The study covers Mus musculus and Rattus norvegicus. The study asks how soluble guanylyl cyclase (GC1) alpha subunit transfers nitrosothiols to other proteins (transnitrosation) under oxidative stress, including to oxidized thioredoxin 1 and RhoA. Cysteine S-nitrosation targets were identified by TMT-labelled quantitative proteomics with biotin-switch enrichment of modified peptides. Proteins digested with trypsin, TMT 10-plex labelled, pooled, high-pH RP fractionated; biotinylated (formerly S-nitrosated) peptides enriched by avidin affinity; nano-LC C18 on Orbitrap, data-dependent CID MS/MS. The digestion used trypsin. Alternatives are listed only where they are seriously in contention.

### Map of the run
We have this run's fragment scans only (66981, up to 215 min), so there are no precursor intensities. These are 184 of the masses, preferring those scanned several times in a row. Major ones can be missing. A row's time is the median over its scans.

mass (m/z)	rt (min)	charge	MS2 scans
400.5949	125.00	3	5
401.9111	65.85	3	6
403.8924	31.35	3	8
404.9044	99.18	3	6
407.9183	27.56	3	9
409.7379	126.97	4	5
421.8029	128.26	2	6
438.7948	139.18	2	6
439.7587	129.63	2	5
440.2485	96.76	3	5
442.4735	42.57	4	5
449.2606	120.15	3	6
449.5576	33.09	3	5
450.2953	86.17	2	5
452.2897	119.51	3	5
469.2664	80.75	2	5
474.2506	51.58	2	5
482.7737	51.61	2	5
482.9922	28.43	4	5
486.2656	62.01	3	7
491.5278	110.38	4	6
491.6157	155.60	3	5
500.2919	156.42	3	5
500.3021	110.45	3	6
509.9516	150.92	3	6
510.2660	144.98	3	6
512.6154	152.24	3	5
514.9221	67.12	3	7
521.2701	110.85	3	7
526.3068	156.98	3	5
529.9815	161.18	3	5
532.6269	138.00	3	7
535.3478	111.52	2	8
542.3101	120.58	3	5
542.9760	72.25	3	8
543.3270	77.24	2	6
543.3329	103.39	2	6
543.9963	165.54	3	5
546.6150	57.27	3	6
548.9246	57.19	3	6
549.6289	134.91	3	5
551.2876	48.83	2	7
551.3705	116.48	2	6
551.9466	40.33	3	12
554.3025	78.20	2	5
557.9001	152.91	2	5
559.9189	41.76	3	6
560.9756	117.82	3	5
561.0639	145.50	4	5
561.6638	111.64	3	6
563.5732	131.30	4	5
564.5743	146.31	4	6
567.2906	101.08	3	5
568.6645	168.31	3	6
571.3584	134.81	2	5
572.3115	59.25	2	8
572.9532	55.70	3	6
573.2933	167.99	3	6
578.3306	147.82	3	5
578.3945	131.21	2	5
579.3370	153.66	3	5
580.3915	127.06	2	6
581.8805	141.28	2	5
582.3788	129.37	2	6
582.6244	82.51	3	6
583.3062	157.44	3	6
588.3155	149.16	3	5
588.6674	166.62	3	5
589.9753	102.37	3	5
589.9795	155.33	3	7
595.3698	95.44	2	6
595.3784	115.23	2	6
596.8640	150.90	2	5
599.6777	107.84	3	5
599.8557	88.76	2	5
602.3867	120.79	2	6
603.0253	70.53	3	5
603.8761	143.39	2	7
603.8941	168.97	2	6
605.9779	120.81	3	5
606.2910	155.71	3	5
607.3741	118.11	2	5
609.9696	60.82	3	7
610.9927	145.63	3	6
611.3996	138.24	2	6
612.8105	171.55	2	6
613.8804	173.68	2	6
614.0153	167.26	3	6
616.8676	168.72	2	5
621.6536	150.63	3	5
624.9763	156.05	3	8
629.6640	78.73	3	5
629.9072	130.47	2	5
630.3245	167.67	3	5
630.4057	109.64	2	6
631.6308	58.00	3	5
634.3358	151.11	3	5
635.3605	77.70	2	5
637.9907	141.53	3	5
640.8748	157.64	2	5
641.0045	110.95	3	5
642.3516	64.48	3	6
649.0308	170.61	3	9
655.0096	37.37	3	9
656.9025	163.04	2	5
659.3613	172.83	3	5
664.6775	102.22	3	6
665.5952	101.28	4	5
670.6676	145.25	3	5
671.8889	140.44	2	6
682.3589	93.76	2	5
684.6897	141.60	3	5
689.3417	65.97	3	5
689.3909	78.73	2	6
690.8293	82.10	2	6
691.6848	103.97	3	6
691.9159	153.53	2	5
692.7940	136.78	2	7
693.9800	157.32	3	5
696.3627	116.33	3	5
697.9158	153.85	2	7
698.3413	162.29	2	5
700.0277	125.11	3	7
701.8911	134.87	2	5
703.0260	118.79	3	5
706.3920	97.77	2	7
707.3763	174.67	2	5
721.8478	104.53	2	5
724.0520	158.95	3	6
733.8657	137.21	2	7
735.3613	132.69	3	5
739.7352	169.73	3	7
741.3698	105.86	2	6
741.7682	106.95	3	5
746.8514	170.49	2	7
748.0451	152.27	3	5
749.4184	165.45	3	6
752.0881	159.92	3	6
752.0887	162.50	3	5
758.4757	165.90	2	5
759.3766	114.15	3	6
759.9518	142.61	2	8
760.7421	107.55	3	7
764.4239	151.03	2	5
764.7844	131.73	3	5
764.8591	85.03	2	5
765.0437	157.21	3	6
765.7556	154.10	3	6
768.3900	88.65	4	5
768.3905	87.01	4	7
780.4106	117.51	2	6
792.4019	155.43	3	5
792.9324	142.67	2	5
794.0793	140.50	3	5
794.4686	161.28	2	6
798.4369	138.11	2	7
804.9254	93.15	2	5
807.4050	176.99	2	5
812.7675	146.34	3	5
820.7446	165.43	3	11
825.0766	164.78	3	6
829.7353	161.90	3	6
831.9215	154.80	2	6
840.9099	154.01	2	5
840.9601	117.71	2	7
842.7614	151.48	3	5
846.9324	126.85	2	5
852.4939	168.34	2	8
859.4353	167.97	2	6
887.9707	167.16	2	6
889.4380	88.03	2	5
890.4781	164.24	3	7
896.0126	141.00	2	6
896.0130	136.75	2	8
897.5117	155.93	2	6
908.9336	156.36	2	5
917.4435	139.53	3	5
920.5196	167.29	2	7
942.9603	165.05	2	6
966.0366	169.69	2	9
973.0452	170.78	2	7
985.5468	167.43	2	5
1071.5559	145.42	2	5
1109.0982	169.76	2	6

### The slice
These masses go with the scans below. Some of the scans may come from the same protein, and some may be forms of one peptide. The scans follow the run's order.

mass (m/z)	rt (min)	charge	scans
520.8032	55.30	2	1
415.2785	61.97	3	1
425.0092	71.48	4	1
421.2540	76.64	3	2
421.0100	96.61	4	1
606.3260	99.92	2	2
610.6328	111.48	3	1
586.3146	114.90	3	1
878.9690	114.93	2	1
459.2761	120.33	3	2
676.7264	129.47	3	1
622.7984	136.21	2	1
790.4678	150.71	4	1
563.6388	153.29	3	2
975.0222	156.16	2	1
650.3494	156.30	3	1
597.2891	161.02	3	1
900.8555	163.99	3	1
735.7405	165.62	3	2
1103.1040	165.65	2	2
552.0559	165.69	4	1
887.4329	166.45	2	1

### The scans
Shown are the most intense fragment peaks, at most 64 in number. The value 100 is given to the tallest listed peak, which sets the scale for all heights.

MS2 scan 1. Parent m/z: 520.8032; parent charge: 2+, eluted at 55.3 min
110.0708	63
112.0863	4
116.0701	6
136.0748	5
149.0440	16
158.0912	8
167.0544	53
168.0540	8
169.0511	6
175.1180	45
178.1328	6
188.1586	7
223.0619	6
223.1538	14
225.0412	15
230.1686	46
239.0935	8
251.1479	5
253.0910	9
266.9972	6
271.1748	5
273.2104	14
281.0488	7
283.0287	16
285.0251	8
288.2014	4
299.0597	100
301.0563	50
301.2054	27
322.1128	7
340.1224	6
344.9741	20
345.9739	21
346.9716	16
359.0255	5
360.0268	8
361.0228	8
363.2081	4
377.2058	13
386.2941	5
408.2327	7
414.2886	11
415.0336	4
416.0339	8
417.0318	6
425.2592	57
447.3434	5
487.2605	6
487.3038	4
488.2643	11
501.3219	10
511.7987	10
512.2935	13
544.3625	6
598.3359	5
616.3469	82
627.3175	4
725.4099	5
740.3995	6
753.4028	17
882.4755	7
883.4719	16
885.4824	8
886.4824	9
Assignment: [+229.1629]-AISDHIR (prob. 99%)
Source protein: Malate dehydrogenase, cytoplasmic (Mdh1, O88989, Rattus norvegicus)
Fragment assignments: imm H = 110.0708, imm R-NH3 = 112.0863, y1-NH3 = 158.0912, y1 = 175.1180, int. HI-CO = 223.1538, whole tag = 230.1686, int. HI = 251.1479, int. DH = 253.0910, y2-NH3 = 271.1748, a1 = 273.2104, y2 = 288.2014, b1 = 301.2054, int. SDH-H2O = 322.1128, int. SDH = 340.1224, b5^2+ = 377.2058, a2 = 386.2941, y3-NH3 = 408.2327, b2 = 414.2886, y3 = 425.2592, b3 = 501.3219, prec-H2O^2+ = 511.7987, prec-NH3^2+ = 512.2935, b4-H2O = 598.3359, b4 = 616.3469, y5 = 627.3175, a5 = 725.4099, y6 = 740.3995, b5 = 753.4028

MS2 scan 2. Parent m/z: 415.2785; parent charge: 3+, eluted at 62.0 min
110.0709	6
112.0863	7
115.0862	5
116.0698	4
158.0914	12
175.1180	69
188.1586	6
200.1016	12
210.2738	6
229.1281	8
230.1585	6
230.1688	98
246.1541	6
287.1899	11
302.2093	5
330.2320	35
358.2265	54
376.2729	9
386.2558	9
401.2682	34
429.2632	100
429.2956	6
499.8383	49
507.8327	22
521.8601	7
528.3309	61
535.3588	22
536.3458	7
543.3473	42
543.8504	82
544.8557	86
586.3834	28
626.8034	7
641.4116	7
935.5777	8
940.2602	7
Assignment: [+229.1629]-GAAVIK[+229.1629]AR (prob. 99%)
Source protein: Malate dehydrogenase, cytoplasmic (Mdh1, O88989, Rattus norvegicus)
Fragment assignments: imm R-NH3 = 112.0863, y1-NH3 = 158.0914, y1 = 175.1180, y2-NH3 = 229.1281, whole tag = 230.1688, y2 = 246.1541, b1 = 287.1899, y3^2+ = 302.2093, a2 = 330.2320, b2 = 358.2265, a3 = 401.2682, b3 = 429.2632, b6^2+ = 499.8383, b4 = 528.3309, b7^2+ = 535.3588, y3-NH3 = 586.3834, b5 = 641.4116

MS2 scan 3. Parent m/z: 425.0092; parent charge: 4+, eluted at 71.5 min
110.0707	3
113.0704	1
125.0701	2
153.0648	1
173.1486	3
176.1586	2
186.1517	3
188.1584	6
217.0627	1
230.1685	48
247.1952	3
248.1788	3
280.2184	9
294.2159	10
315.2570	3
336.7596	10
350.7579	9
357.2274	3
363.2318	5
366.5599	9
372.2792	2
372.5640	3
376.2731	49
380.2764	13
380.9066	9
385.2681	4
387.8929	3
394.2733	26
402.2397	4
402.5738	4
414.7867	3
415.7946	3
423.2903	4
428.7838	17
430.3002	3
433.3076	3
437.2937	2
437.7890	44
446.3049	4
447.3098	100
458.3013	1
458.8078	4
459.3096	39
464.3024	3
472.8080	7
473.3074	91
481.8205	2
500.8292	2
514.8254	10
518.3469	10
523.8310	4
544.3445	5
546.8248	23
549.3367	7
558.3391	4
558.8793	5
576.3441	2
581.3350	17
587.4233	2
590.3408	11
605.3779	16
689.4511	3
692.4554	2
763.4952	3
Assignment: [+229.1629]-K[+229.1629]LSSAM[+15.9949]SAAK[+229.1629] (prob. 99%)
Source protein: Malate dehydrogenase, cytoplasmic (Mdh1, O88989, Rattus norvegicus)
Fragment assignments: whole tag = 230.1685, b1^2+ = 294.2159, b2^2+ = 350.7579, y1 = 376.2731, b3-H2O^2+ = 385.2681, b3^2+ = 394.2733, b4-H2O^2+ = 428.7838, b4^2+ = 437.7890, y2 = 447.3098, b5-H2O^2+ = 464.3024, b5^2+ = 473.3074, y3 = 518.3469, b6^2+ = 546.8248, b7-H2O^2+ = 581.3350, b1 = 587.4233, b7^2+ = 590.3408, y4 = 605.3779

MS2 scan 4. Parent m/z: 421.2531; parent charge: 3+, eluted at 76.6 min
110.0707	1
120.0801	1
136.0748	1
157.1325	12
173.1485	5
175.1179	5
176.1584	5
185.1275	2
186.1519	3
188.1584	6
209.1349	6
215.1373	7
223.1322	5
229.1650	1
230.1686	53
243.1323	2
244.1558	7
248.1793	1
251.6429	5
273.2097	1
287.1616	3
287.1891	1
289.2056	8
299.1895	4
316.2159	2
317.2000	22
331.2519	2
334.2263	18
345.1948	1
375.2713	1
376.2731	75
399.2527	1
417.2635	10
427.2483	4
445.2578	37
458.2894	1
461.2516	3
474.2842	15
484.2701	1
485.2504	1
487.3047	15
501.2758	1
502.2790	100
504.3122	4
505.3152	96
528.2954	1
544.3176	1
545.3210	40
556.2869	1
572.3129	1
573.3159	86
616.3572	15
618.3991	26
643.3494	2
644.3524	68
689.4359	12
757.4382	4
Assignment: [+229.1629]-SQGAALEK[+229.1629] (prob. 99%)
Source protein: Malate dehydrogenase, cytoplasmic (Mdh1, O88989, Rattus norvegicus)
Fragment assignments: int. AL-CO = 157.1325, int. AL = 185.1275, int. LE-CO = 215.1373, whole tag = 230.1686, int. LE = 243.1323, y2-H2O^2+ = 244.1558, a1 = 289.2056, b1 = 317.2000, y1 = 376.2731, a2 = 417.2635, b2-H2O = 427.2483, b2 = 445.2578, a3 = 474.2842, b3-H2O = 484.2701, b3-NH3 = 485.2504, y2-H2O = 487.3047, b3 = 502.2790, y2 = 505.3152, a4 = 545.3210, b4-NH3 = 556.2869, b4 = 573.3159, a5 = 616.3572, y3 = 618.3991, b5 = 644.3524, y4 = 689.4359, b6 = 757.4382

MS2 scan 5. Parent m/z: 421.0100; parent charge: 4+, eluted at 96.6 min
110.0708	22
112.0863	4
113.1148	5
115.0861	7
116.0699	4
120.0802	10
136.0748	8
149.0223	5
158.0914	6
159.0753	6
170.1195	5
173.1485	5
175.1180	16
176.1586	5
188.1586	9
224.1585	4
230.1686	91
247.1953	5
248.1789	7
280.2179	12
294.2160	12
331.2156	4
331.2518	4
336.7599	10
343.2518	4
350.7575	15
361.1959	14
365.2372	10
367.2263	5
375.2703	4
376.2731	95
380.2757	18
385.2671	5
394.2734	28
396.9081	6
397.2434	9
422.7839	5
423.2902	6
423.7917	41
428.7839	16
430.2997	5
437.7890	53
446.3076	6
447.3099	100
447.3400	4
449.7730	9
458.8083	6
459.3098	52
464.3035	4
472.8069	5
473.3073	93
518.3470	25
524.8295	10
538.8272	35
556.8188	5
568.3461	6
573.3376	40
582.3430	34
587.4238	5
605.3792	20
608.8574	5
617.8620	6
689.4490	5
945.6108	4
Relative to scan 3, the neutral mass is about 16.00 Da lighter. Shared peaks include that scan's b2^2+, b3^2+, b4^2+, b5^2+, y1, y2, y3 and y4. Moved by the same mass, divided by the ion's charge: scan 3's b6^2+ to 538.8272, b7^2+ to 582.3430.
Assignment: [+229.1629]-K[+229.1629]LSSAMSAAK[+229.1629] (prob. 99%)
Source protein: Malate dehydrogenase, cytoplasmic (Mdh1, O88989, Rattus norvegicus)
Fragment assignments: int. SA = 159.0753, y2^2+ = 224.1585, whole tag = 230.1686, b1^2+ = 294.2160, b2^2+ = 350.7575, y1 = 376.2731, b3-H2O^2+ = 385.2671, b3^2+ = 394.2734, b4-H2O^2+ = 428.7839, b4^2+ = 437.7890, y2 = 447.3099, b5-H2O^2+ = 464.3035, b5^2+ = 473.3073, y3 = 518.3470, b6^2+ = 538.8272, b7-H2O^2+ = 573.3376, b7^2+ = 582.3430, b1 = 587.4238, y4 = 605.3792, b8-H2O^2+ = 608.8574, b8^2+ = 617.8620, b5 = 945.6108

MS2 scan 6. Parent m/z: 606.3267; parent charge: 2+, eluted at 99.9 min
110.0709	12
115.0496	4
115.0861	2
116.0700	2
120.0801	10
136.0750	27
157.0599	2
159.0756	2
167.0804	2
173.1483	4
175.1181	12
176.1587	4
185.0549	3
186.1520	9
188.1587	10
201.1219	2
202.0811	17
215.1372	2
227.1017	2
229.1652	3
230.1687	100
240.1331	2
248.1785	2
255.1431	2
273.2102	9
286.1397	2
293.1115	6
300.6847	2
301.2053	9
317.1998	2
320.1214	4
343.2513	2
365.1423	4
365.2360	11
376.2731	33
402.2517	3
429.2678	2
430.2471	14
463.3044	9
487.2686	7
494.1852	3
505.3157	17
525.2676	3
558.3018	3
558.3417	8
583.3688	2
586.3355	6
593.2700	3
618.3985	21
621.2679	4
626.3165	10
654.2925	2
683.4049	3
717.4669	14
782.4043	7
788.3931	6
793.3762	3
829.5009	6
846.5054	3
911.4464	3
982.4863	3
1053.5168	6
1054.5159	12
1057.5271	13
Assignment: [+229.1629]-AEGVTC[+45.9877]K[+229.1629] (prob. 99%)
Source protein: Retinol-binding protein 1 (Rbp1, P02696, Rattus norvegicus)
Fragment assignments: whole tag = 230.1687, a1 = 273.2102, int. EGV = 286.1397, b1 = 301.2053, y1 = 376.2731, a2 = 402.2517, b2 = 430.2471, b3 = 487.2686, y2 = 525.2676, a4 = 558.3417, b4 = 586.3355, y3 = 626.3165, y5 = 782.4043, y6 = 911.4464

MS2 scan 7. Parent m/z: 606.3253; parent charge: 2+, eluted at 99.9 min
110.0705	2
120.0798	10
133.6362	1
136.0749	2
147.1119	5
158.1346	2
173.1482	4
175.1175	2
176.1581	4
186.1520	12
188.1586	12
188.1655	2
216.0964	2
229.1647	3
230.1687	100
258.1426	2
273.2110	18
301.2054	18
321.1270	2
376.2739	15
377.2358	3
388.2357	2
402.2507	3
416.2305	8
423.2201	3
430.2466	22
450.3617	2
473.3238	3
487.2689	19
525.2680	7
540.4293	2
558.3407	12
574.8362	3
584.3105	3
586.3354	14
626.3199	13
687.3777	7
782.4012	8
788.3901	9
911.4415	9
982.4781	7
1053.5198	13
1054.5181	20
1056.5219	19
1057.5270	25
Same precursor as scan 6 and at about the same time. Shared peaks include scan 6's b2, b3, b4, y1, y2, y3, y5 and y6.
Assignment: [+229.1629]-AEGVTC[+45.9877]K[+229.1629] (prob. 99%)
Source protein: Retinol-binding protein 1 (Rbp1, P02696, Rattus norvegicus)
Fragment assignments: whole tag = 230.1687, int. GVT = 258.1426, a1 = 273.2110, b1 = 301.2054, y1 = 376.2739, a2 = 402.2507, b2 = 430.2466, b3 = 487.2689, y2 = 525.2680, a4 = 558.3407, b4 = 586.3354, y3 = 626.3199, b5 = 687.3777, y5 = 782.4012, y6 = 911.4415

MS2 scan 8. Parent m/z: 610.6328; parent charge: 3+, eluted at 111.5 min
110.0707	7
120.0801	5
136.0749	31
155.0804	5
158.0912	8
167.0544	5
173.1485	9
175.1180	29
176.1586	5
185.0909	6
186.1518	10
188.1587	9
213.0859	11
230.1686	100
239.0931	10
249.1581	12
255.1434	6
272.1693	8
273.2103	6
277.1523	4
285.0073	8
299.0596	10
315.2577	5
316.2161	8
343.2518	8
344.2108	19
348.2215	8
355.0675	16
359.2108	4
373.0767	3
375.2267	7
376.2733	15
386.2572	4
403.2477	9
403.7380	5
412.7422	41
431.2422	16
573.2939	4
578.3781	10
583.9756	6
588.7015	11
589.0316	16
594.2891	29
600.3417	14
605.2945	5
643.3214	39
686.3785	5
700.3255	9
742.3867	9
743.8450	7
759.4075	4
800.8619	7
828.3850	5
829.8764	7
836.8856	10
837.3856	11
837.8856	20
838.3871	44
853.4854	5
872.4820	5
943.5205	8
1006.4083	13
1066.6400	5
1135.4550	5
Assignment: [+229.1629]-NSPDVC[+45.9877]DEYK[+229.1629]R (prob. 99%)
Source protein: Ankyrin repeat domain-containing protein 1 (Ankrd1, Q8R560, Rattus norvegicus)
Fragment assignments: imm Y = 136.0749, y1-NH3 = 158.0912, y1 = 175.1180, whole tag = 230.1686, a1 = 316.2161, b1 = 344.2108, y3^2+ = 348.2215, a2 = 403.2477, y4-H2O^2+ = 403.7380, y4^2+ = 412.7422, b2 = 431.2422, y7^2+ = 594.2891, b4 = 643.3214, y9^2+ = 700.3255, b5 = 742.3867, y10^2+ = 743.8450, b10^2+ = 828.3850, b7 = 1006.4083, b8 = 1135.4550

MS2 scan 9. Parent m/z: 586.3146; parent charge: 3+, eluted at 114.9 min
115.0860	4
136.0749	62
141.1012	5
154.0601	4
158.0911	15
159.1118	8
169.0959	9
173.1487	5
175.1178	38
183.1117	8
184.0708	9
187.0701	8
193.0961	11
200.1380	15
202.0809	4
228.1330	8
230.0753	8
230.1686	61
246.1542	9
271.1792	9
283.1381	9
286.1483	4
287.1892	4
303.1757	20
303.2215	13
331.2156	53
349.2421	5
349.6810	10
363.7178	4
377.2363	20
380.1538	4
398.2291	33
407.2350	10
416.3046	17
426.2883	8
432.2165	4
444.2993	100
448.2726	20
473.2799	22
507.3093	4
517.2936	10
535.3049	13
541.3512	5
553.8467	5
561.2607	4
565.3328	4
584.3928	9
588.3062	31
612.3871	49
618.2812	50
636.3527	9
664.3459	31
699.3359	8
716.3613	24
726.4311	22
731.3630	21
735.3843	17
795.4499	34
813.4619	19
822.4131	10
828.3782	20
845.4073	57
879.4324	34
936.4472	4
Assignment: [+229.1629]-TLPANSVNLGEEQR (prob. 99%)
Source protein: Ankyrin repeat domain-containing protein 1 (Ankrd1, Q8R560, Rattus norvegicus)
Fragment assignments: int. PA-CO = 141.1012, y1-NH3 = 158.0911, int. PA = 169.0959, y1 = 175.1178, int. NS-H2O = 184.0708, int. GE = 187.0701, int. NL-CO = 200.1380, int. NS = 202.0809, int. NL = 228.1330, whole tag = 230.1686, int. PAN = 283.1381, y2-NH3 = 286.1483, y2 = 303.1757, a1 = 303.2215, b1 = 331.2156, a2 = 416.3046, b2-H2O = 426.2883, y3 = 432.2165, b2 = 444.2993, b3 = 541.3512, y4 = 561.2607, a4 = 584.3928, b4 = 612.3871, y5 = 618.2812, b5 = 726.4311, y6 = 731.3630, b6-H2O = 795.4499, b6 = 813.4619, y7-NH3 = 828.3782, y7 = 845.4073
Looks chimeric with: [+229.1629]-FASEASGYQDNIAR, charge 3, m/z 586.62; its peaks: y2 = 246.1542, b2 = 448.2726, y4 = 473.2799, b3 = 535.3049, y5 = 588.3062, b4 = 664.3459, y6 = 716.3613, b5 = 735.3843, b6 = 822.4131, b7 = 879.4324, y8 = 936.4472

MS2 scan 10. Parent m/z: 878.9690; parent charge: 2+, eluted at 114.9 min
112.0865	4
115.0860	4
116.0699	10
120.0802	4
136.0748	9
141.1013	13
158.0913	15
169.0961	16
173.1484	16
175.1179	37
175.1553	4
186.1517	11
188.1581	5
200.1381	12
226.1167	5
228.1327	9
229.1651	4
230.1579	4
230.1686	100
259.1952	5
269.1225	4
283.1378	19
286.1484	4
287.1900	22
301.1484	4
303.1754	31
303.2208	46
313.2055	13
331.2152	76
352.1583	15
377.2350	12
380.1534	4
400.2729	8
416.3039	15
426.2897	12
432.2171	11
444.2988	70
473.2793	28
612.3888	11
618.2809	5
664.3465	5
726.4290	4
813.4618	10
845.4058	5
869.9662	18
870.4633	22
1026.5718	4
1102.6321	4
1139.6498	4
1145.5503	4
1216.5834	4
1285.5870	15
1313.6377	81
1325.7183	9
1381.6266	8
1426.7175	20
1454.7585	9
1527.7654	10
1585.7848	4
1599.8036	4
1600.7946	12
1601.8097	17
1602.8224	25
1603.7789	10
The same neutral mass as scan 9, at another charge and at about the same time. Shared peaks include that scan's b4, b5, b6, y1, y2, y3, y5 and y7.
Assignment: [+229.1629]-TLPANSVNLGEEQR (prob. 99%)
Source protein: Ankyrin repeat domain-containing protein 1 (Ankrd1, Q8R560, Rattus norvegicus)
Fragment assignments: imm R-NH3 = 112.0865, int. PA-CO = 141.1013, y1-NH3 = 158.0913, int. PA = 169.0961, y1 = 175.1179, int. NL-CO = 200.1381, int. NL = 228.1327, whole tag = 230.1686, int. PAN = 283.1378, y2-NH3 = 286.1484, int. NSV = 301.1484, y2 = 303.1754, a1 = 303.2208, b1 = 331.2152, a2 = 416.3039, b2-H2O = 426.2897, y3 = 432.2171, b2 = 444.2988, b4 = 612.3888, y5 = 618.2809, b5 = 726.4290, b6 = 813.4618, y7 = 845.4058, prec-H2O^2+ = 869.9662, prec-H2O^2+ iso1 = 870.4633, b8 = 1026.5718, b9 = 1139.6498, y10 = 1145.5503, y11 = 1216.5834, y12 = 1313.6377, b11 = 1325.7183, y13 = 1426.7175, b12 = 1454.7585
Looks chimeric with: [+229.1629]-FASEASGYQDNIAR, charge 2, m/z 879.43; its peaks: y4 = 473.2793, b4 = 664.3465, b10 = 1285.5870, y13 = 1381.6266

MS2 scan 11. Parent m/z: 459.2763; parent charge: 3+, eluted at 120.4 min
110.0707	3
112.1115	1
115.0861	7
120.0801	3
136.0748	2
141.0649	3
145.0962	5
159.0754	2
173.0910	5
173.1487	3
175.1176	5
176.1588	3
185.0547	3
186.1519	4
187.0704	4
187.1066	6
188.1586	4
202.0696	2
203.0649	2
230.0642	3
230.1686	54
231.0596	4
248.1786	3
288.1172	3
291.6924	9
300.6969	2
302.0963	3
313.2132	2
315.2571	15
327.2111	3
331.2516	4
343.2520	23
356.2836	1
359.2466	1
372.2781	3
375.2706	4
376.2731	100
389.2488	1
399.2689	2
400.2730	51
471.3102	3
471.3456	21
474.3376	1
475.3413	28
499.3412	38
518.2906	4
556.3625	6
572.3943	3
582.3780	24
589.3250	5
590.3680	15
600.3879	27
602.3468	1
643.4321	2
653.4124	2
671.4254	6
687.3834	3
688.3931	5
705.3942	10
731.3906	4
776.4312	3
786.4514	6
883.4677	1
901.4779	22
Assignment: [+229.1629]-LGVTADDVK[+229.1629] (prob. 99%)
Source protein: Malate dehydrogenase, cytoplasmic (Mdh1, O88989, Rattus norvegicus)
Fragment assignments: int. TA-CO = 145.0962, int. AD-CO = 159.0754, int. TA = 173.0910, int. AD = 187.0704, int. DD-CO = 203.0649, whole tag = 230.1686, int. DD = 231.0596, int. TAD = 288.1172, int. ADD = 302.0963, a1 = 315.2571, b1 = 343.2520, y1-NH3 = 359.2466, a2 = 372.2781, y1 = 376.2731, b2 = 400.2730, a3 = 471.3456, y2 = 475.3413, b3 = 499.3412, a4 = 572.3943, b4-H2O = 582.3780, y3 = 590.3680, b4 = 600.3879, a5 = 643.4321, b5-H2O = 653.4124, b5 = 671.4254, y4-H2O = 687.3834, y4 = 705.3942, y5 = 776.4312, b6 = 786.4514, b7-H2O = 883.4677, b7 = 901.4779

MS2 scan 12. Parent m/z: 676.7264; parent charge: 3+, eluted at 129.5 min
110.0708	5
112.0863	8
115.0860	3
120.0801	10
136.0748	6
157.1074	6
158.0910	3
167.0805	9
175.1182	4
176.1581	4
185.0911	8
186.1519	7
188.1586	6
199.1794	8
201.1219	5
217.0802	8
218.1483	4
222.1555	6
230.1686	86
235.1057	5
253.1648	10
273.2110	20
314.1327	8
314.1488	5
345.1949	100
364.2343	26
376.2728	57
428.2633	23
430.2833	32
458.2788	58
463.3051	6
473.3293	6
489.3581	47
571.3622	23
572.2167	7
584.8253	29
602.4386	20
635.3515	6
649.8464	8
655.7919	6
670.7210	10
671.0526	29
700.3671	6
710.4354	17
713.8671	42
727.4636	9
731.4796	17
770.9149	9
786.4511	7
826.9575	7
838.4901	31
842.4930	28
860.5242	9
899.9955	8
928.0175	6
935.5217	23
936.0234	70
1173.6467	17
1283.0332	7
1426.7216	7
Assignment: [+229.1629]-DIIRQPSEEEIIK[+229.1629] (prob. 99%)
Source protein: Astrocytic phosphoprotein PEA-15 (Pea15, Q5U318, Rattus norvegicus)
Fragment assignments: imm R-NH3 = 112.0863, int. PS-H2O = 167.0805, int. PS = 185.0911, int. SE = 217.0802, whole tag = 230.1686, int. PSE = 314.1327, b1 = 345.1949, b4^2+ = 364.2343, y1 = 376.2728, b5^2+ = 428.2633, a2 = 430.2833, b2 = 458.2788, y2 = 489.3581, b3 = 571.3622, int. PSEEE = 572.2167, b8^2+ = 584.8253, y3 = 602.4386, prec-H2O^3+ = 670.7210, prec-NH3^3+ = 671.0526, b4-NH3 = 710.4354, b10^2+ = 713.8671, b4 = 727.4636, y4 = 731.4796, b12^2+ = 826.9575, b5-NH3 = 838.4901, y12^2+ = 842.4930, y5 = 860.5242, y8 = 1173.6467, b10 = 1426.7216

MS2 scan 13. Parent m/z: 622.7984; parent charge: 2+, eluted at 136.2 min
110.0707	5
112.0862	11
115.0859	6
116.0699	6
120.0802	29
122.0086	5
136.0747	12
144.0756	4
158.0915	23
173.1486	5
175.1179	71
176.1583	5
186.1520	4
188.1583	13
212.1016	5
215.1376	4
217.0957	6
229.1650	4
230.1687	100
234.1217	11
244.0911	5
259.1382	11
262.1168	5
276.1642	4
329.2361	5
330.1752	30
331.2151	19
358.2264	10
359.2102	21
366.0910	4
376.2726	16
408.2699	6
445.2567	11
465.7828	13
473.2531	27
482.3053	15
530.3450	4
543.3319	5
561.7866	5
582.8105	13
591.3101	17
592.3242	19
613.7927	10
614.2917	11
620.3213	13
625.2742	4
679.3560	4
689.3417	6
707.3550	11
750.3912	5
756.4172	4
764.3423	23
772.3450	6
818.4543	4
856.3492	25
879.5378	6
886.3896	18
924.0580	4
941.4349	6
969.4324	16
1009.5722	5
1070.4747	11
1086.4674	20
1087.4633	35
Assignment: [+229.1629]-ENFSC[+45.9877]LTR (prob. 99%)
Source protein: Malate dehydrogenase, cytoplasmic (Mdh1, O88989, Rattus norvegicus)
Fragment assignments: imm R-NH3 = 112.0862, imm F = 120.0802, y1-NH3 = 158.0915, y1 = 175.1179, int. LT = 215.1376, whole tag = 230.1687, int. NF-CO = 234.1217, y2-NH3 = 259.1382, int. NF = 262.1168, y2 = 276.1642, a1 = 331.2151, b1 = 359.2102, a2 = 445.2567, b2 = 473.2531, a3 = 592.3242, prec-H2O^2+ = 613.7927, prec-NH3^2+ = 614.2917, b3 = 620.3213, y5 = 625.2742, a4 = 679.3560, b4-H2O = 689.3417, b4 = 707.3550, y6 = 772.3450, b5 = 856.3492, y7 = 886.3896, a6 = 941.4349, b6 = 969.4324, b7 = 1070.4747

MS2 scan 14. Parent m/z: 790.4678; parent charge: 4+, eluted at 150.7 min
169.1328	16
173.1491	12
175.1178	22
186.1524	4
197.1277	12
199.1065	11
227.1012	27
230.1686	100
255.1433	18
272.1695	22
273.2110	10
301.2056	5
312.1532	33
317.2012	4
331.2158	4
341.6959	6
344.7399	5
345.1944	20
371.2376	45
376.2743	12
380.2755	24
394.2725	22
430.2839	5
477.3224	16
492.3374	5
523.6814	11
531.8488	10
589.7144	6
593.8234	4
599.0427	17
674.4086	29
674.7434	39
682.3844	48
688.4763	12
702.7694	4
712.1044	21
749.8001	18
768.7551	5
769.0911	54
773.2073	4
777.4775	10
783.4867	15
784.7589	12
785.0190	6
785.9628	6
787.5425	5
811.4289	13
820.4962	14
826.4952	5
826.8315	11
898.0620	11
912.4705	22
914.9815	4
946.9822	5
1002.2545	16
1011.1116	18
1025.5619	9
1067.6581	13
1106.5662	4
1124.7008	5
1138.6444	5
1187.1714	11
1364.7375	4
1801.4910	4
Assignment: [+229.1629]-TK[+229.1629]VPVVK[+229.1629]EPEPEIITEPVDVPR (prob. 99%)
Source protein: Ankyrin repeat domain-containing protein 1 (Ankrd1, Q8R560, Rattus norvegicus)
Fragment assignments: int. VP-CO = 169.1328, y1 = 175.1178, int. VP = 197.1277, int. EP-CO = 199.1065, int. EP = 227.1012, whole tag = 230.1686, y2-NH3 = 255.1433, y2 = 272.1695, int. PVD = 312.1532, b1 = 331.2158, y6^2+ = 341.6959, b2^2+ = 344.7399, y3 = 371.2376, b3^2+ = 394.2725, b5^2+ = 492.3374, b8^3+ = 523.6814, b10^3+ = 599.0427, b12^3+ = 674.4086, b12^3+ iso1 = 674.7434, y6 = 682.3844, b2 = 688.4763, b13^3+ = 712.1044, b14^3+ = 749.8001, b15^3+ = 783.4867, b8^2+ = 785.0190, prec-H2O^4+ = 785.9628, b3 = 787.5425, y7 = 811.4289, b16^3+ = 826.4952, b16^3+ iso1 = 826.8315, b10^2+ = 898.0620, y8 = 912.4705, b12^2+ = 1011.1116, y9 = 1025.5619, b13^2+ = 1067.6581, y10 = 1138.6444, y12 = 1364.7375

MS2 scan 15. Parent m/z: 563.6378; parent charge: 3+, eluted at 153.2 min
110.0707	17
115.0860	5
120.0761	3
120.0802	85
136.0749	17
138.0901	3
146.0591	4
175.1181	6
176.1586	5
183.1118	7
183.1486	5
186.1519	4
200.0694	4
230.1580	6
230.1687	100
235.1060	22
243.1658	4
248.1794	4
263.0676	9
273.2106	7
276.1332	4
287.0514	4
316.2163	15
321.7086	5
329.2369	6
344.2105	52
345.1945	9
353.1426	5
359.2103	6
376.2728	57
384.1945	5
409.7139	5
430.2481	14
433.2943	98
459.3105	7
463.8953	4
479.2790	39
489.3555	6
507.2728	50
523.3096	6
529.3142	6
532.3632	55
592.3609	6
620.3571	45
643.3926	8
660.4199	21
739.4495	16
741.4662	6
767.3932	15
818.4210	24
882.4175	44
Assignment: [+229.1629]-NYIM[+15.9949]DFQVGK[+229.1629] (prob. 99%)
Source protein: Retinol-binding protein 1 (Rbp1, P02696, Rattus norvegicus)
Fragment assignments: imm F = 120.0802, imm Y = 136.0749, whole tag = 230.1687, int. M[+15.9949]D = 263.0676, int. FQ = 276.1332, a1 = 316.2163, b1 = 344.2105, y1 = 376.2728, y2 = 433.2943, a2 = 479.2790, b2 = 507.2728, y3 = 532.3632, a3 = 592.3609, b3 = 620.3571, y4-NH3 = 643.3926, y4 = 660.4199, b4 = 767.3932, b5-CH4SO = 818.4210, b5 = 882.4175

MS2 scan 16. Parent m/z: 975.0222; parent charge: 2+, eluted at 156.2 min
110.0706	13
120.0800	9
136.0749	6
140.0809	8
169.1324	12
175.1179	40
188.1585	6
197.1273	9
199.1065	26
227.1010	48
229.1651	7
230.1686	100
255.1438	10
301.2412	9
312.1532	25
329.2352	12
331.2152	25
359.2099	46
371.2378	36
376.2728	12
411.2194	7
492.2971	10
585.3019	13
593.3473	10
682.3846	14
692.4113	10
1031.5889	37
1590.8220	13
Relative to scan 14, this peptide measures about 1209.81 Da lighter. The peaks in common include that scan's y1, y3 and y6.
Assignment: [+229.1629]-EPEPEIITEPVDVPR (prob. 90%)
Source protein: Ankyrin repeat domain-containing protein 1 (Ankrd1, Q8R560, Rattus norvegicus)
Fragment assignments: y1 = 175.1179, whole tag = 230.1686, y2-NH3 = 255.1438, int. PVD = 312.1532, a1 = 331.2152, b1 = 359.2099, y3 = 371.2378, int. PVDV = 411.2194, b3 = 585.3019, y6 = 682.3846, y14 = 1590.8220

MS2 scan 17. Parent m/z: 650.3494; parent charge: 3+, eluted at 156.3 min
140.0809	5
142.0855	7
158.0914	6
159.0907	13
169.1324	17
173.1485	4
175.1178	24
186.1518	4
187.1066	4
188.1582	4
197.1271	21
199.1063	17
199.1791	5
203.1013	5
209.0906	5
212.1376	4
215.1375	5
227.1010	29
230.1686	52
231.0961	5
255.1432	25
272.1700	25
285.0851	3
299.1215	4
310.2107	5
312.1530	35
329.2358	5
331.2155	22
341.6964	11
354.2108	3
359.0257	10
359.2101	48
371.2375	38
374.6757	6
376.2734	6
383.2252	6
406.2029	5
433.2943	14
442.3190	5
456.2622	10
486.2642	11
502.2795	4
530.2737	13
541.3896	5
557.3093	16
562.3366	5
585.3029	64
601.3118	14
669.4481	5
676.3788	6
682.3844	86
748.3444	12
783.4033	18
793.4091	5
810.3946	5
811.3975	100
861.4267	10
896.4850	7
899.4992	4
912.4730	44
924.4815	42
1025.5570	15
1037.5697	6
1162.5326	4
Same neutral mass as scan 16, in a different charge state and at about the same time. Recurring here: that scan's b1, b3, y1, y3 and y6.
Assignment: [+229.1629]-EPEPEIITEPVDVPR (prob. 99%)
Source protein: Ankyrin repeat domain-containing protein 1 (Ankrd1, Q8R560, Rattus norvegicus)
Fragment assignments: y1-NH3 = 158.0914, int. PV-CO = 169.1324, y1 = 175.1178, int. PV = 197.1271, int. PE-CO = 199.1063, int. TE-CO = 203.1013, int. PE-H2O = 209.0906, int. IT = 215.1375, int. PE = 227.1010, whole tag = 230.1686, int. TE = 231.0961, y2-NH3 = 255.1432, y2 = 272.1700, int. PVD = 312.1530, a1 = 331.2155, y6^2+ = 341.6964, y3-NH3 = 354.2108, b1 = 359.2101, y3 = 371.2375, b2 = 456.2622, y4 = 486.2642, a3 = 557.3093, b3 = 585.3029, y6 = 682.3844, a5 = 783.4033, y7-H2O = 793.4091, b5 = 811.3975, a6 = 896.4850, y8 = 912.4730, b6 = 924.4815, y9 = 1025.5570, b7 = 1037.5697
Looks chimeric with: [+229.1629]-DGQAM[+15.9949]LWDLNEGK[+229.1629], charge 3, m/z 651.00; its peaks: y1 = 376.2734, y2 = 433.2943, b3 = 530.2737, y3 = 562.3366, b4 = 601.3118, y4 = 676.3788, b5 = 748.3444, b6 = 861.4267, b8 = 1162.5326

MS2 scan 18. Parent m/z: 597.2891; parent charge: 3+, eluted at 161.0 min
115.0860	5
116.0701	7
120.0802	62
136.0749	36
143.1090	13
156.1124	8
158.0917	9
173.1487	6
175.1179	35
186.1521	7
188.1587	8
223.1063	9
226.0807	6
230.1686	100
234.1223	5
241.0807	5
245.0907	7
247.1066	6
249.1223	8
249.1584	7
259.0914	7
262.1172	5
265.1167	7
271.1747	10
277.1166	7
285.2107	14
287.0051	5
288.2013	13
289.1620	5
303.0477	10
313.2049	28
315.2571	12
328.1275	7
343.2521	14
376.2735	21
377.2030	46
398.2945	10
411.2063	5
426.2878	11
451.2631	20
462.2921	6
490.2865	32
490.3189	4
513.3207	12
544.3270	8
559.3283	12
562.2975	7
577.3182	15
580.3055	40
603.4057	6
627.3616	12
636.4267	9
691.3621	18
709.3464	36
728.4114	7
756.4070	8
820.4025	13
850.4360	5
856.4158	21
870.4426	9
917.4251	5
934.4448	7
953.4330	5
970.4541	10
Assignment: [+229.1629]-M[+15.9949]LSNENFEEYLR (prob. 99%)
Source protein: Retinol-binding protein 1 (Rbp1, P02696, Rattus norvegicus)
Fragment assignments: imm F = 120.0802, imm Y = 136.0749, y1-NH3 = 158.0917, y1 = 175.1179, whole tag = 230.1686, int. NF-CO = 234.1223, int. EE-H2O = 241.0807, int. FE-CO = 249.1223, int. EE = 259.0914, int. NF = 262.1172, y2-NH3 = 271.1747, int. FE = 277.1166, y2 = 288.2013, b1 = 377.2030, b2-CH4SO = 426.2878, y3 = 451.2631, a2 = 462.2921, b2 = 490.2865, b3-CH4SO = 513.3207, y4-H2O = 562.2975, b3 = 577.3182, y4 = 580.3055, b4-CH4SO = 627.3616, b4 = 691.3621, y5 = 709.3464, b5-CH4SO = 756.4070, b5 = 820.4025, y6 = 856.4158, b6-CH4SO = 870.4426, b6-NH3 = 917.4251, b6 = 934.4448, y7-NH3 = 953.4330, y7 = 970.4541

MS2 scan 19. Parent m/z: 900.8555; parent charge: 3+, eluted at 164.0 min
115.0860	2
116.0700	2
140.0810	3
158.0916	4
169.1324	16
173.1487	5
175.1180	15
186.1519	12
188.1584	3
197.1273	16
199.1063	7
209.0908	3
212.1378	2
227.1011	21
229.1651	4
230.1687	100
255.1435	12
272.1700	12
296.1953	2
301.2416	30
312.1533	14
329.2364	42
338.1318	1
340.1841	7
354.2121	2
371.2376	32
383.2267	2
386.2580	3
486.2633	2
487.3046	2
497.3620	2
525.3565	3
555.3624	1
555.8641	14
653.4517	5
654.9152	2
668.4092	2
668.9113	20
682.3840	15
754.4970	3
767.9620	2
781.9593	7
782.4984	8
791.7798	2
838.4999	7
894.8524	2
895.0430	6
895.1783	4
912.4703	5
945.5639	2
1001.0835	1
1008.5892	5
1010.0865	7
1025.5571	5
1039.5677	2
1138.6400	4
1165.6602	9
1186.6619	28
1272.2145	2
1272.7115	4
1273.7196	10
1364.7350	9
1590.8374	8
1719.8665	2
Relative to scan 14, this peptide measures about 458.30 Da lighter. Shared peaks include scan 14's y1, y2, y3, y6, y8, y9, y10 and y12. Moved by the same mass, divided by the ion's charge: scan 14's b3 to 329.2364 (b1 here), b8^2+ to 555.8641 (b6^2+ here), b10^2+ to 668.9113 (b8^2+ here), b12^2+ to 781.9593 (b10^2+ here), b13^2+ to 838.4999 (b11^2+ here).
Assignment: [+229.1629]-VPVVK[+229.1629]EPEPEIITEPVDVPR (prob. 99%)
Source protein: Ankyrin repeat domain-containing protein 1 (Ankrd1, Q8R560, Rattus norvegicus)
Fragment assignments: y1-NH3 = 158.0916, int. PV-CO = 169.1324, y1 = 175.1180, int. PV = 197.1273, int. EP-CO = 199.1063, int. EP-H2O = 209.0908, int. EP = 227.1011, whole tag = 230.1687, y2-NH3 = 255.1435, y2 = 272.1700, int. PVV = 296.1953, a1 = 301.2416, int. PVD = 312.1533, b1 = 329.2364, int. PEI = 340.1841, y3-NH3 = 354.2121, y3 = 371.2376, y4 = 486.2633, int. K[+229.1629]E = 487.3046, a3 = 497.3620, b3 = 525.3565, b6^2+ = 555.8641, int. PVVK[+229.1629] = 653.4517, b8^2+ = 668.9113, y6 = 682.3840, b10^2+ = 781.9593, b11^2+ = 838.4999, prec-H2O^3+ = 894.8524, b12^2+ = 895.0430, prec-NH3^3+ = 895.1783, y8 = 912.4703, b13^2+ = 945.5639, b14-H2O^2+ = 1001.0835, b14^2+ = 1010.0865, y9 = 1025.5571, y10 = 1138.6400, b17^2+ = 1165.6602, y19^2+ = 1186.6619, y12 = 1364.7350, y14 = 1590.8374, y15 = 1719.8665

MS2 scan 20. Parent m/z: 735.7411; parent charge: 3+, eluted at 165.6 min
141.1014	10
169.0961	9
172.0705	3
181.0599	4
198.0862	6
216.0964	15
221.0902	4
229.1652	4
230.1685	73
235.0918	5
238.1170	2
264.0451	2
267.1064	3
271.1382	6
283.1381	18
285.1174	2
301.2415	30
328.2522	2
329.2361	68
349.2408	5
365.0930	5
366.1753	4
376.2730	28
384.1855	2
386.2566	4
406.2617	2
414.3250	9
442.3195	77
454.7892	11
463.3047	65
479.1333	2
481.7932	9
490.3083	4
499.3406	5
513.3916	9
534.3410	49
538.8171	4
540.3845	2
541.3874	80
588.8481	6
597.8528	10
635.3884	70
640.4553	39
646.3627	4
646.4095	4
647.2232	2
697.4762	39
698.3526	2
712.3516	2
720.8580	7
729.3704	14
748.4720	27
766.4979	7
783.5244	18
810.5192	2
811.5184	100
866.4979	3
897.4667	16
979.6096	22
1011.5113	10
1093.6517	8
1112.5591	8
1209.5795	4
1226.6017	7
Assignment: [+229.1629]-VIVVGNPANTNC[+45.9877]LTASK[+229.1629] (prob. 99%)
Source protein: Malate dehydrogenase, cytoplasmic (Mdh1, O88989, Rattus norvegicus)
Fragment assignments: int. PA-CO = 141.1014, int. PA = 169.0961, int. GN = 172.0705, int. NT-H2O = 198.0862, int. NT = 216.0964, whole tag = 230.1685, int. NC[+45.9877] = 264.0451, int. VGN = 271.1382, int. NPA = 283.1381, a1 = 301.2415, b1 = 329.2361, int. TNC[+45.9877] = 365.0930, y1 = 376.2730, int. PANT = 384.1855, a2 = 414.3250, b2 = 442.3195, y2 = 463.3047, int. NTNC[+45.9877] = 479.1333, a3 = 513.3916, y3 = 534.3410, b3 = 541.3874, y4 = 635.3884, b4 = 640.4553, int. PANTNC[+45.9877] = 647.2232, b5 = 697.4762, y5 = 748.4720, a6 = 783.5244, b6 = 811.5184, y6 = 897.4667, b8 = 979.6096, y7 = 1011.5113, b9 = 1093.6517, y8 = 1112.5591, y9-NH3 = 1209.5795, y9 = 1226.6017

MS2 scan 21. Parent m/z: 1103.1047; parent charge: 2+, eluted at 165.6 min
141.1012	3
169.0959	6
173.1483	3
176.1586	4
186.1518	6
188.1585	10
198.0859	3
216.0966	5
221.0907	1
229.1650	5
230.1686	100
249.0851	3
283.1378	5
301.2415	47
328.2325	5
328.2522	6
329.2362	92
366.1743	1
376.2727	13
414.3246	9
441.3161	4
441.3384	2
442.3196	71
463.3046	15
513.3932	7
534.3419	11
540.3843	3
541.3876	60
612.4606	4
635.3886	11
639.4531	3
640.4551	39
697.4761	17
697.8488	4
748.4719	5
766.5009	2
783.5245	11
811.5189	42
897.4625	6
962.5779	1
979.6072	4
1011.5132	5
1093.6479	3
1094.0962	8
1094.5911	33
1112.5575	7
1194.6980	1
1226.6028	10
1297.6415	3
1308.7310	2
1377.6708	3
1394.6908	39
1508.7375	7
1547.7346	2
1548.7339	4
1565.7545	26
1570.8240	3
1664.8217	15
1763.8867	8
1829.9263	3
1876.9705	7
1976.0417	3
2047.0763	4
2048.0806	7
The same neutral mass as scan 20, at another charge and at about the same time. Recurring here: that scan's y2, y3, y4, y5, y6, y7, y8 and y9.
Assignment: [+229.1629]-VIVVGNPANTNC[+45.9877]LTASK[+229.1629] (prob. 99%)
Source protein: Malate dehydrogenase, cytoplasmic (Mdh1, O88989, Rattus norvegicus)
Fragment assignments: int. PA-CO = 141.1012, int. PA = 169.0959, int. NT-H2O = 198.0859, int. NT = 216.0966, whole tag = 230.1686, int. NPA = 283.1378, a1 = 301.2415, b1 = 329.2362, y1 = 376.2727, a2 = 414.3246, b2 = 442.3196, y2 = 463.3046, a3 = 513.3932, y3 = 534.3419, b3 = 541.3876, a4 = 612.4606, y4 = 635.3886, b4 = 640.4551, b5 = 697.4761, y11^2+ = 697.8488, y5 = 748.4719, a6 = 783.5245, b6 = 811.5189, y6 = 897.4625, b8-NH3 = 962.5779, b8 = 979.6072, y7 = 1011.5132, b9 = 1093.6479, prec-H2O^2+ = 1094.0962, prec-NH3^2+ = 1094.5911, y8 = 1112.5575, b10 = 1194.6980, y9 = 1226.6028, y10 = 1297.6415, b11 = 1308.7310, y11-NH3 = 1377.6708, y11 = 1394.6908, y12 = 1508.7375, y13-H2O = 1547.7346, y13-NH3 = 1548.7339, y13 = 1565.7545, b13 = 1570.8240, y14 = 1664.8217, y15 = 1763.8867, b16 = 1829.9263, y16 = 1876.9705

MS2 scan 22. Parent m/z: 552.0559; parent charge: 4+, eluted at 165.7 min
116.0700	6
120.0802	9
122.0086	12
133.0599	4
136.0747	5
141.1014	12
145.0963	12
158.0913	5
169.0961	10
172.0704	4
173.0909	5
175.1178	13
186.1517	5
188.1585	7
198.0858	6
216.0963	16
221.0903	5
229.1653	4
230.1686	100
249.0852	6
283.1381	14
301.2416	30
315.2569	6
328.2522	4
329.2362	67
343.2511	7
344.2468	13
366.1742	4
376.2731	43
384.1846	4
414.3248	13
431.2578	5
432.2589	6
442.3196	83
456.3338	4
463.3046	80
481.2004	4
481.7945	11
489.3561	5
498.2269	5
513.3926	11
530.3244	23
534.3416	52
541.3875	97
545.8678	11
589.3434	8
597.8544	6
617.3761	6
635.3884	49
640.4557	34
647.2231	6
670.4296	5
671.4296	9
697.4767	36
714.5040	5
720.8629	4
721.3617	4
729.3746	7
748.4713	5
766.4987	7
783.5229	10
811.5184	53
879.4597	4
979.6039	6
Same neutral mass as scan 21, in a different charge state and at about the same time. Shared peaks include scan 21's b5, b6, b8, y1, y2, y3, y4 and y5.
Assignment: [+229.1629]-VIVVGNPANTNC[+45.9877]LTASK[+229.1629] (prob. 99%)
Source protein: Malate dehydrogenase, cytoplasmic (Mdh1, O88989, Rattus norvegicus)
Fragment assignments: int. PA-CO = 141.1014, int. TA-CO = 145.0963, int. PA = 169.0961, int. GN = 172.0704, int. TA = 173.0909, int. NT-H2O = 198.0858, int. NT = 216.0963, whole tag = 230.1686, int. NPA = 283.1381, a1 = 301.2416, b1 = 329.2362, y1 = 376.2731, int. PANT = 384.1846, a2 = 414.3248, b2 = 442.3196, y2 = 463.3046, int. PANTN = 498.2269, a3 = 513.3926, y3 = 534.3416, b3 = 541.3875, y4-H2O = 617.3761, y4 = 635.3884, b4 = 640.4557, int. PANTNC[+45.9877] = 647.2231, b5 = 697.4767, y5 = 748.4713, a6 = 783.5229, b6 = 811.5184, y6-H2O = 879.4597, b8 = 979.6039

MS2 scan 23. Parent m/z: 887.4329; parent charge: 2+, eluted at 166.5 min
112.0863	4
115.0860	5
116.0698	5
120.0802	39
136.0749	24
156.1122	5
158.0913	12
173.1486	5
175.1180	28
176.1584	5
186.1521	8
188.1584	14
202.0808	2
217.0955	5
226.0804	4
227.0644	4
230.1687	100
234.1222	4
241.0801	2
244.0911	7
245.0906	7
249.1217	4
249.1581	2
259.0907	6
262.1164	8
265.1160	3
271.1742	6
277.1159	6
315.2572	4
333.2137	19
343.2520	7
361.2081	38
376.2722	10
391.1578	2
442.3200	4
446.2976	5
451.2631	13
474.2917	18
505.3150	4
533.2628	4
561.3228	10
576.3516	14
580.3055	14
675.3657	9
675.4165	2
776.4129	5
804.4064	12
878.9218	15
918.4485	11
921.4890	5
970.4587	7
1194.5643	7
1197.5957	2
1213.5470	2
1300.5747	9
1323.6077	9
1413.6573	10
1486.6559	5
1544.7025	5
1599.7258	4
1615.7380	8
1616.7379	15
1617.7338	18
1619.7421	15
Relative to scan 18, this peptide measures about 15.99 Da lighter. Recurring here: scan 18's y1, y3, y4 and y7. Shifted by that mass: scan 18's b1 to 361.2081, b2 to 474.2917, b3 to 561.3228, b4 to 675.3657, b5 to 804.4064.
Assignment: [+229.1629]-MLSNENFEEYLR (prob. 99%)
Source protein: Retinol-binding protein 1 (Rbp1, P02696, Rattus norvegicus)
Fragment assignments: imm R-NH3 = 112.0863, imm F = 120.0802, imm Y = 136.0749, y1-NH3 = 158.0913, y1 = 175.1180, int. SN = 202.0808, int. NE-H2O = 226.0804, whole tag = 230.1687, int. NF-CO = 234.1222, int. EE-H2O = 241.0801, int. NE = 244.0911, int. FE-CO = 249.1217, int. EE = 259.0907, int. NF = 262.1164, y2-NH3 = 271.1742, int. FE = 277.1159, a1 = 333.2137, b1 = 361.2081, int. ENF = 391.1578, a2 = 446.2976, y3 = 451.2631, b2 = 474.2917, b3 = 561.3228, y4 = 580.3055, b4 = 675.3657, a5 = 776.4129, b5 = 804.4064, prec-NH3^2+ = 878.9218, b6 = 918.4485, y7 = 970.4587, b8 = 1194.5643, y9 = 1213.5470, y10 = 1300.5747, b9 = 1323.6077, y11 = 1413.6573, b10 = 1486.6559

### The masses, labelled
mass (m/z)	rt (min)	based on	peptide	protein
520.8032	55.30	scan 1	[+229.1629]-AISDHIR	Mdh1
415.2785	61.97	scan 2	[+229.1629]-GAAVIK[+229.1629]AR	Mdh1
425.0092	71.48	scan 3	[+229.1629]-K[+229.1629]LSSAM[+15.9949]SAAK[+229.1629]	Mdh1
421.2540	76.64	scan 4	[+229.1629]-SQGAALEK[+229.1629]	Mdh1
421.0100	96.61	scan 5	[+229.1629]-K[+229.1629]LSSAMSAAK[+229.1629]	Mdh1
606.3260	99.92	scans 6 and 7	[+229.1629]-AEGVTC[+45.9877]K[+229.1629]	Rbp1
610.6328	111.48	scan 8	[+229.1629]-NSPDVC[+45.9877]DEYK[+229.1629]R	Ankrd1
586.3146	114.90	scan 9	[+229.1629]-TLPANSVNLGEEQR	Ankrd1
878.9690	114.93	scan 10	[+229.1629]-TLPANSVNLGEEQR	Ankrd1
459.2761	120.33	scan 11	[+229.1629]-LGVTADDVK[+229.1629]	Mdh1
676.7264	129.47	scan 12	[+229.1629]-DIIRQPSEEEIIK[+229.1629]	Pea15
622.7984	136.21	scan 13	[+229.1629]-ENFSC[+45.9877]LTR	Mdh1
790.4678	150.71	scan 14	[+229.1629]-TK[+229.1629]VPVVK[+229.1629]EPEPEIITEPVDVPR	Ankrd1
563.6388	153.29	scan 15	[+229.1629]-NYIM[+15.9949]DFQVGK[+229.1629]	Rbp1
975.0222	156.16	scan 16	[+229.1629]-EPEPEIITEPVDVPR	Ankrd1
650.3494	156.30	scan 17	[+229.1629]-EPEPEIITEPVDVPR	Ankrd1
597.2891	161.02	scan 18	[+229.1629]-M[+15.9949]LSNENFEEYLR	Rbp1
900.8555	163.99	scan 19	[+229.1629]-VPVVK[+229.1629]EPEPEIITEPVDVPR	Ankrd1
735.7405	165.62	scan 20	[+229.1629]-VIVVGNPANTNC[+45.9877]LTASK[+229.1629]	Mdh1
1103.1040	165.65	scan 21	[+229.1629]-VIVVGNPANTNC[+45.9877]LTASK[+229.1629]	Mdh1
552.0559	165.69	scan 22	[+229.1629]-VIVVGNPANTNC[+45.9877]LTASK[+229.1629]	Mdh1
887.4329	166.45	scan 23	[+229.1629]-MLSNENFEEYLR	Rbp1

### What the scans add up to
- Scans 1, 2, 3, 4, 5, 11, 13, 20, 21 and 22: 7 peptides of Malate dehydrogenase, cytoplasmic (Mdh1, O88989, Rattus norvegicus). These scans cover residues 111-118, 126-142, 150-157, 171-179 and 231-255 of its 334 residues.
- Scans 6, 7, 15, 18 and 23: 3 peptides of Retinol-binding protein 1 (Rbp1, P02696, Rattus norvegicus). These scans cover residues 11-22, 60-69 and 122-128 of its 135 residues.
- Scans 8, 9, 10, 14, 16, 17 and 19: 5 peptides of Ankyrin repeat domain-containing protein 1 (Ankrd1, Q8R560, Rattus norvegicus). These scans cover residues 47-60, 102-123 and 144-154 of its 319 residues.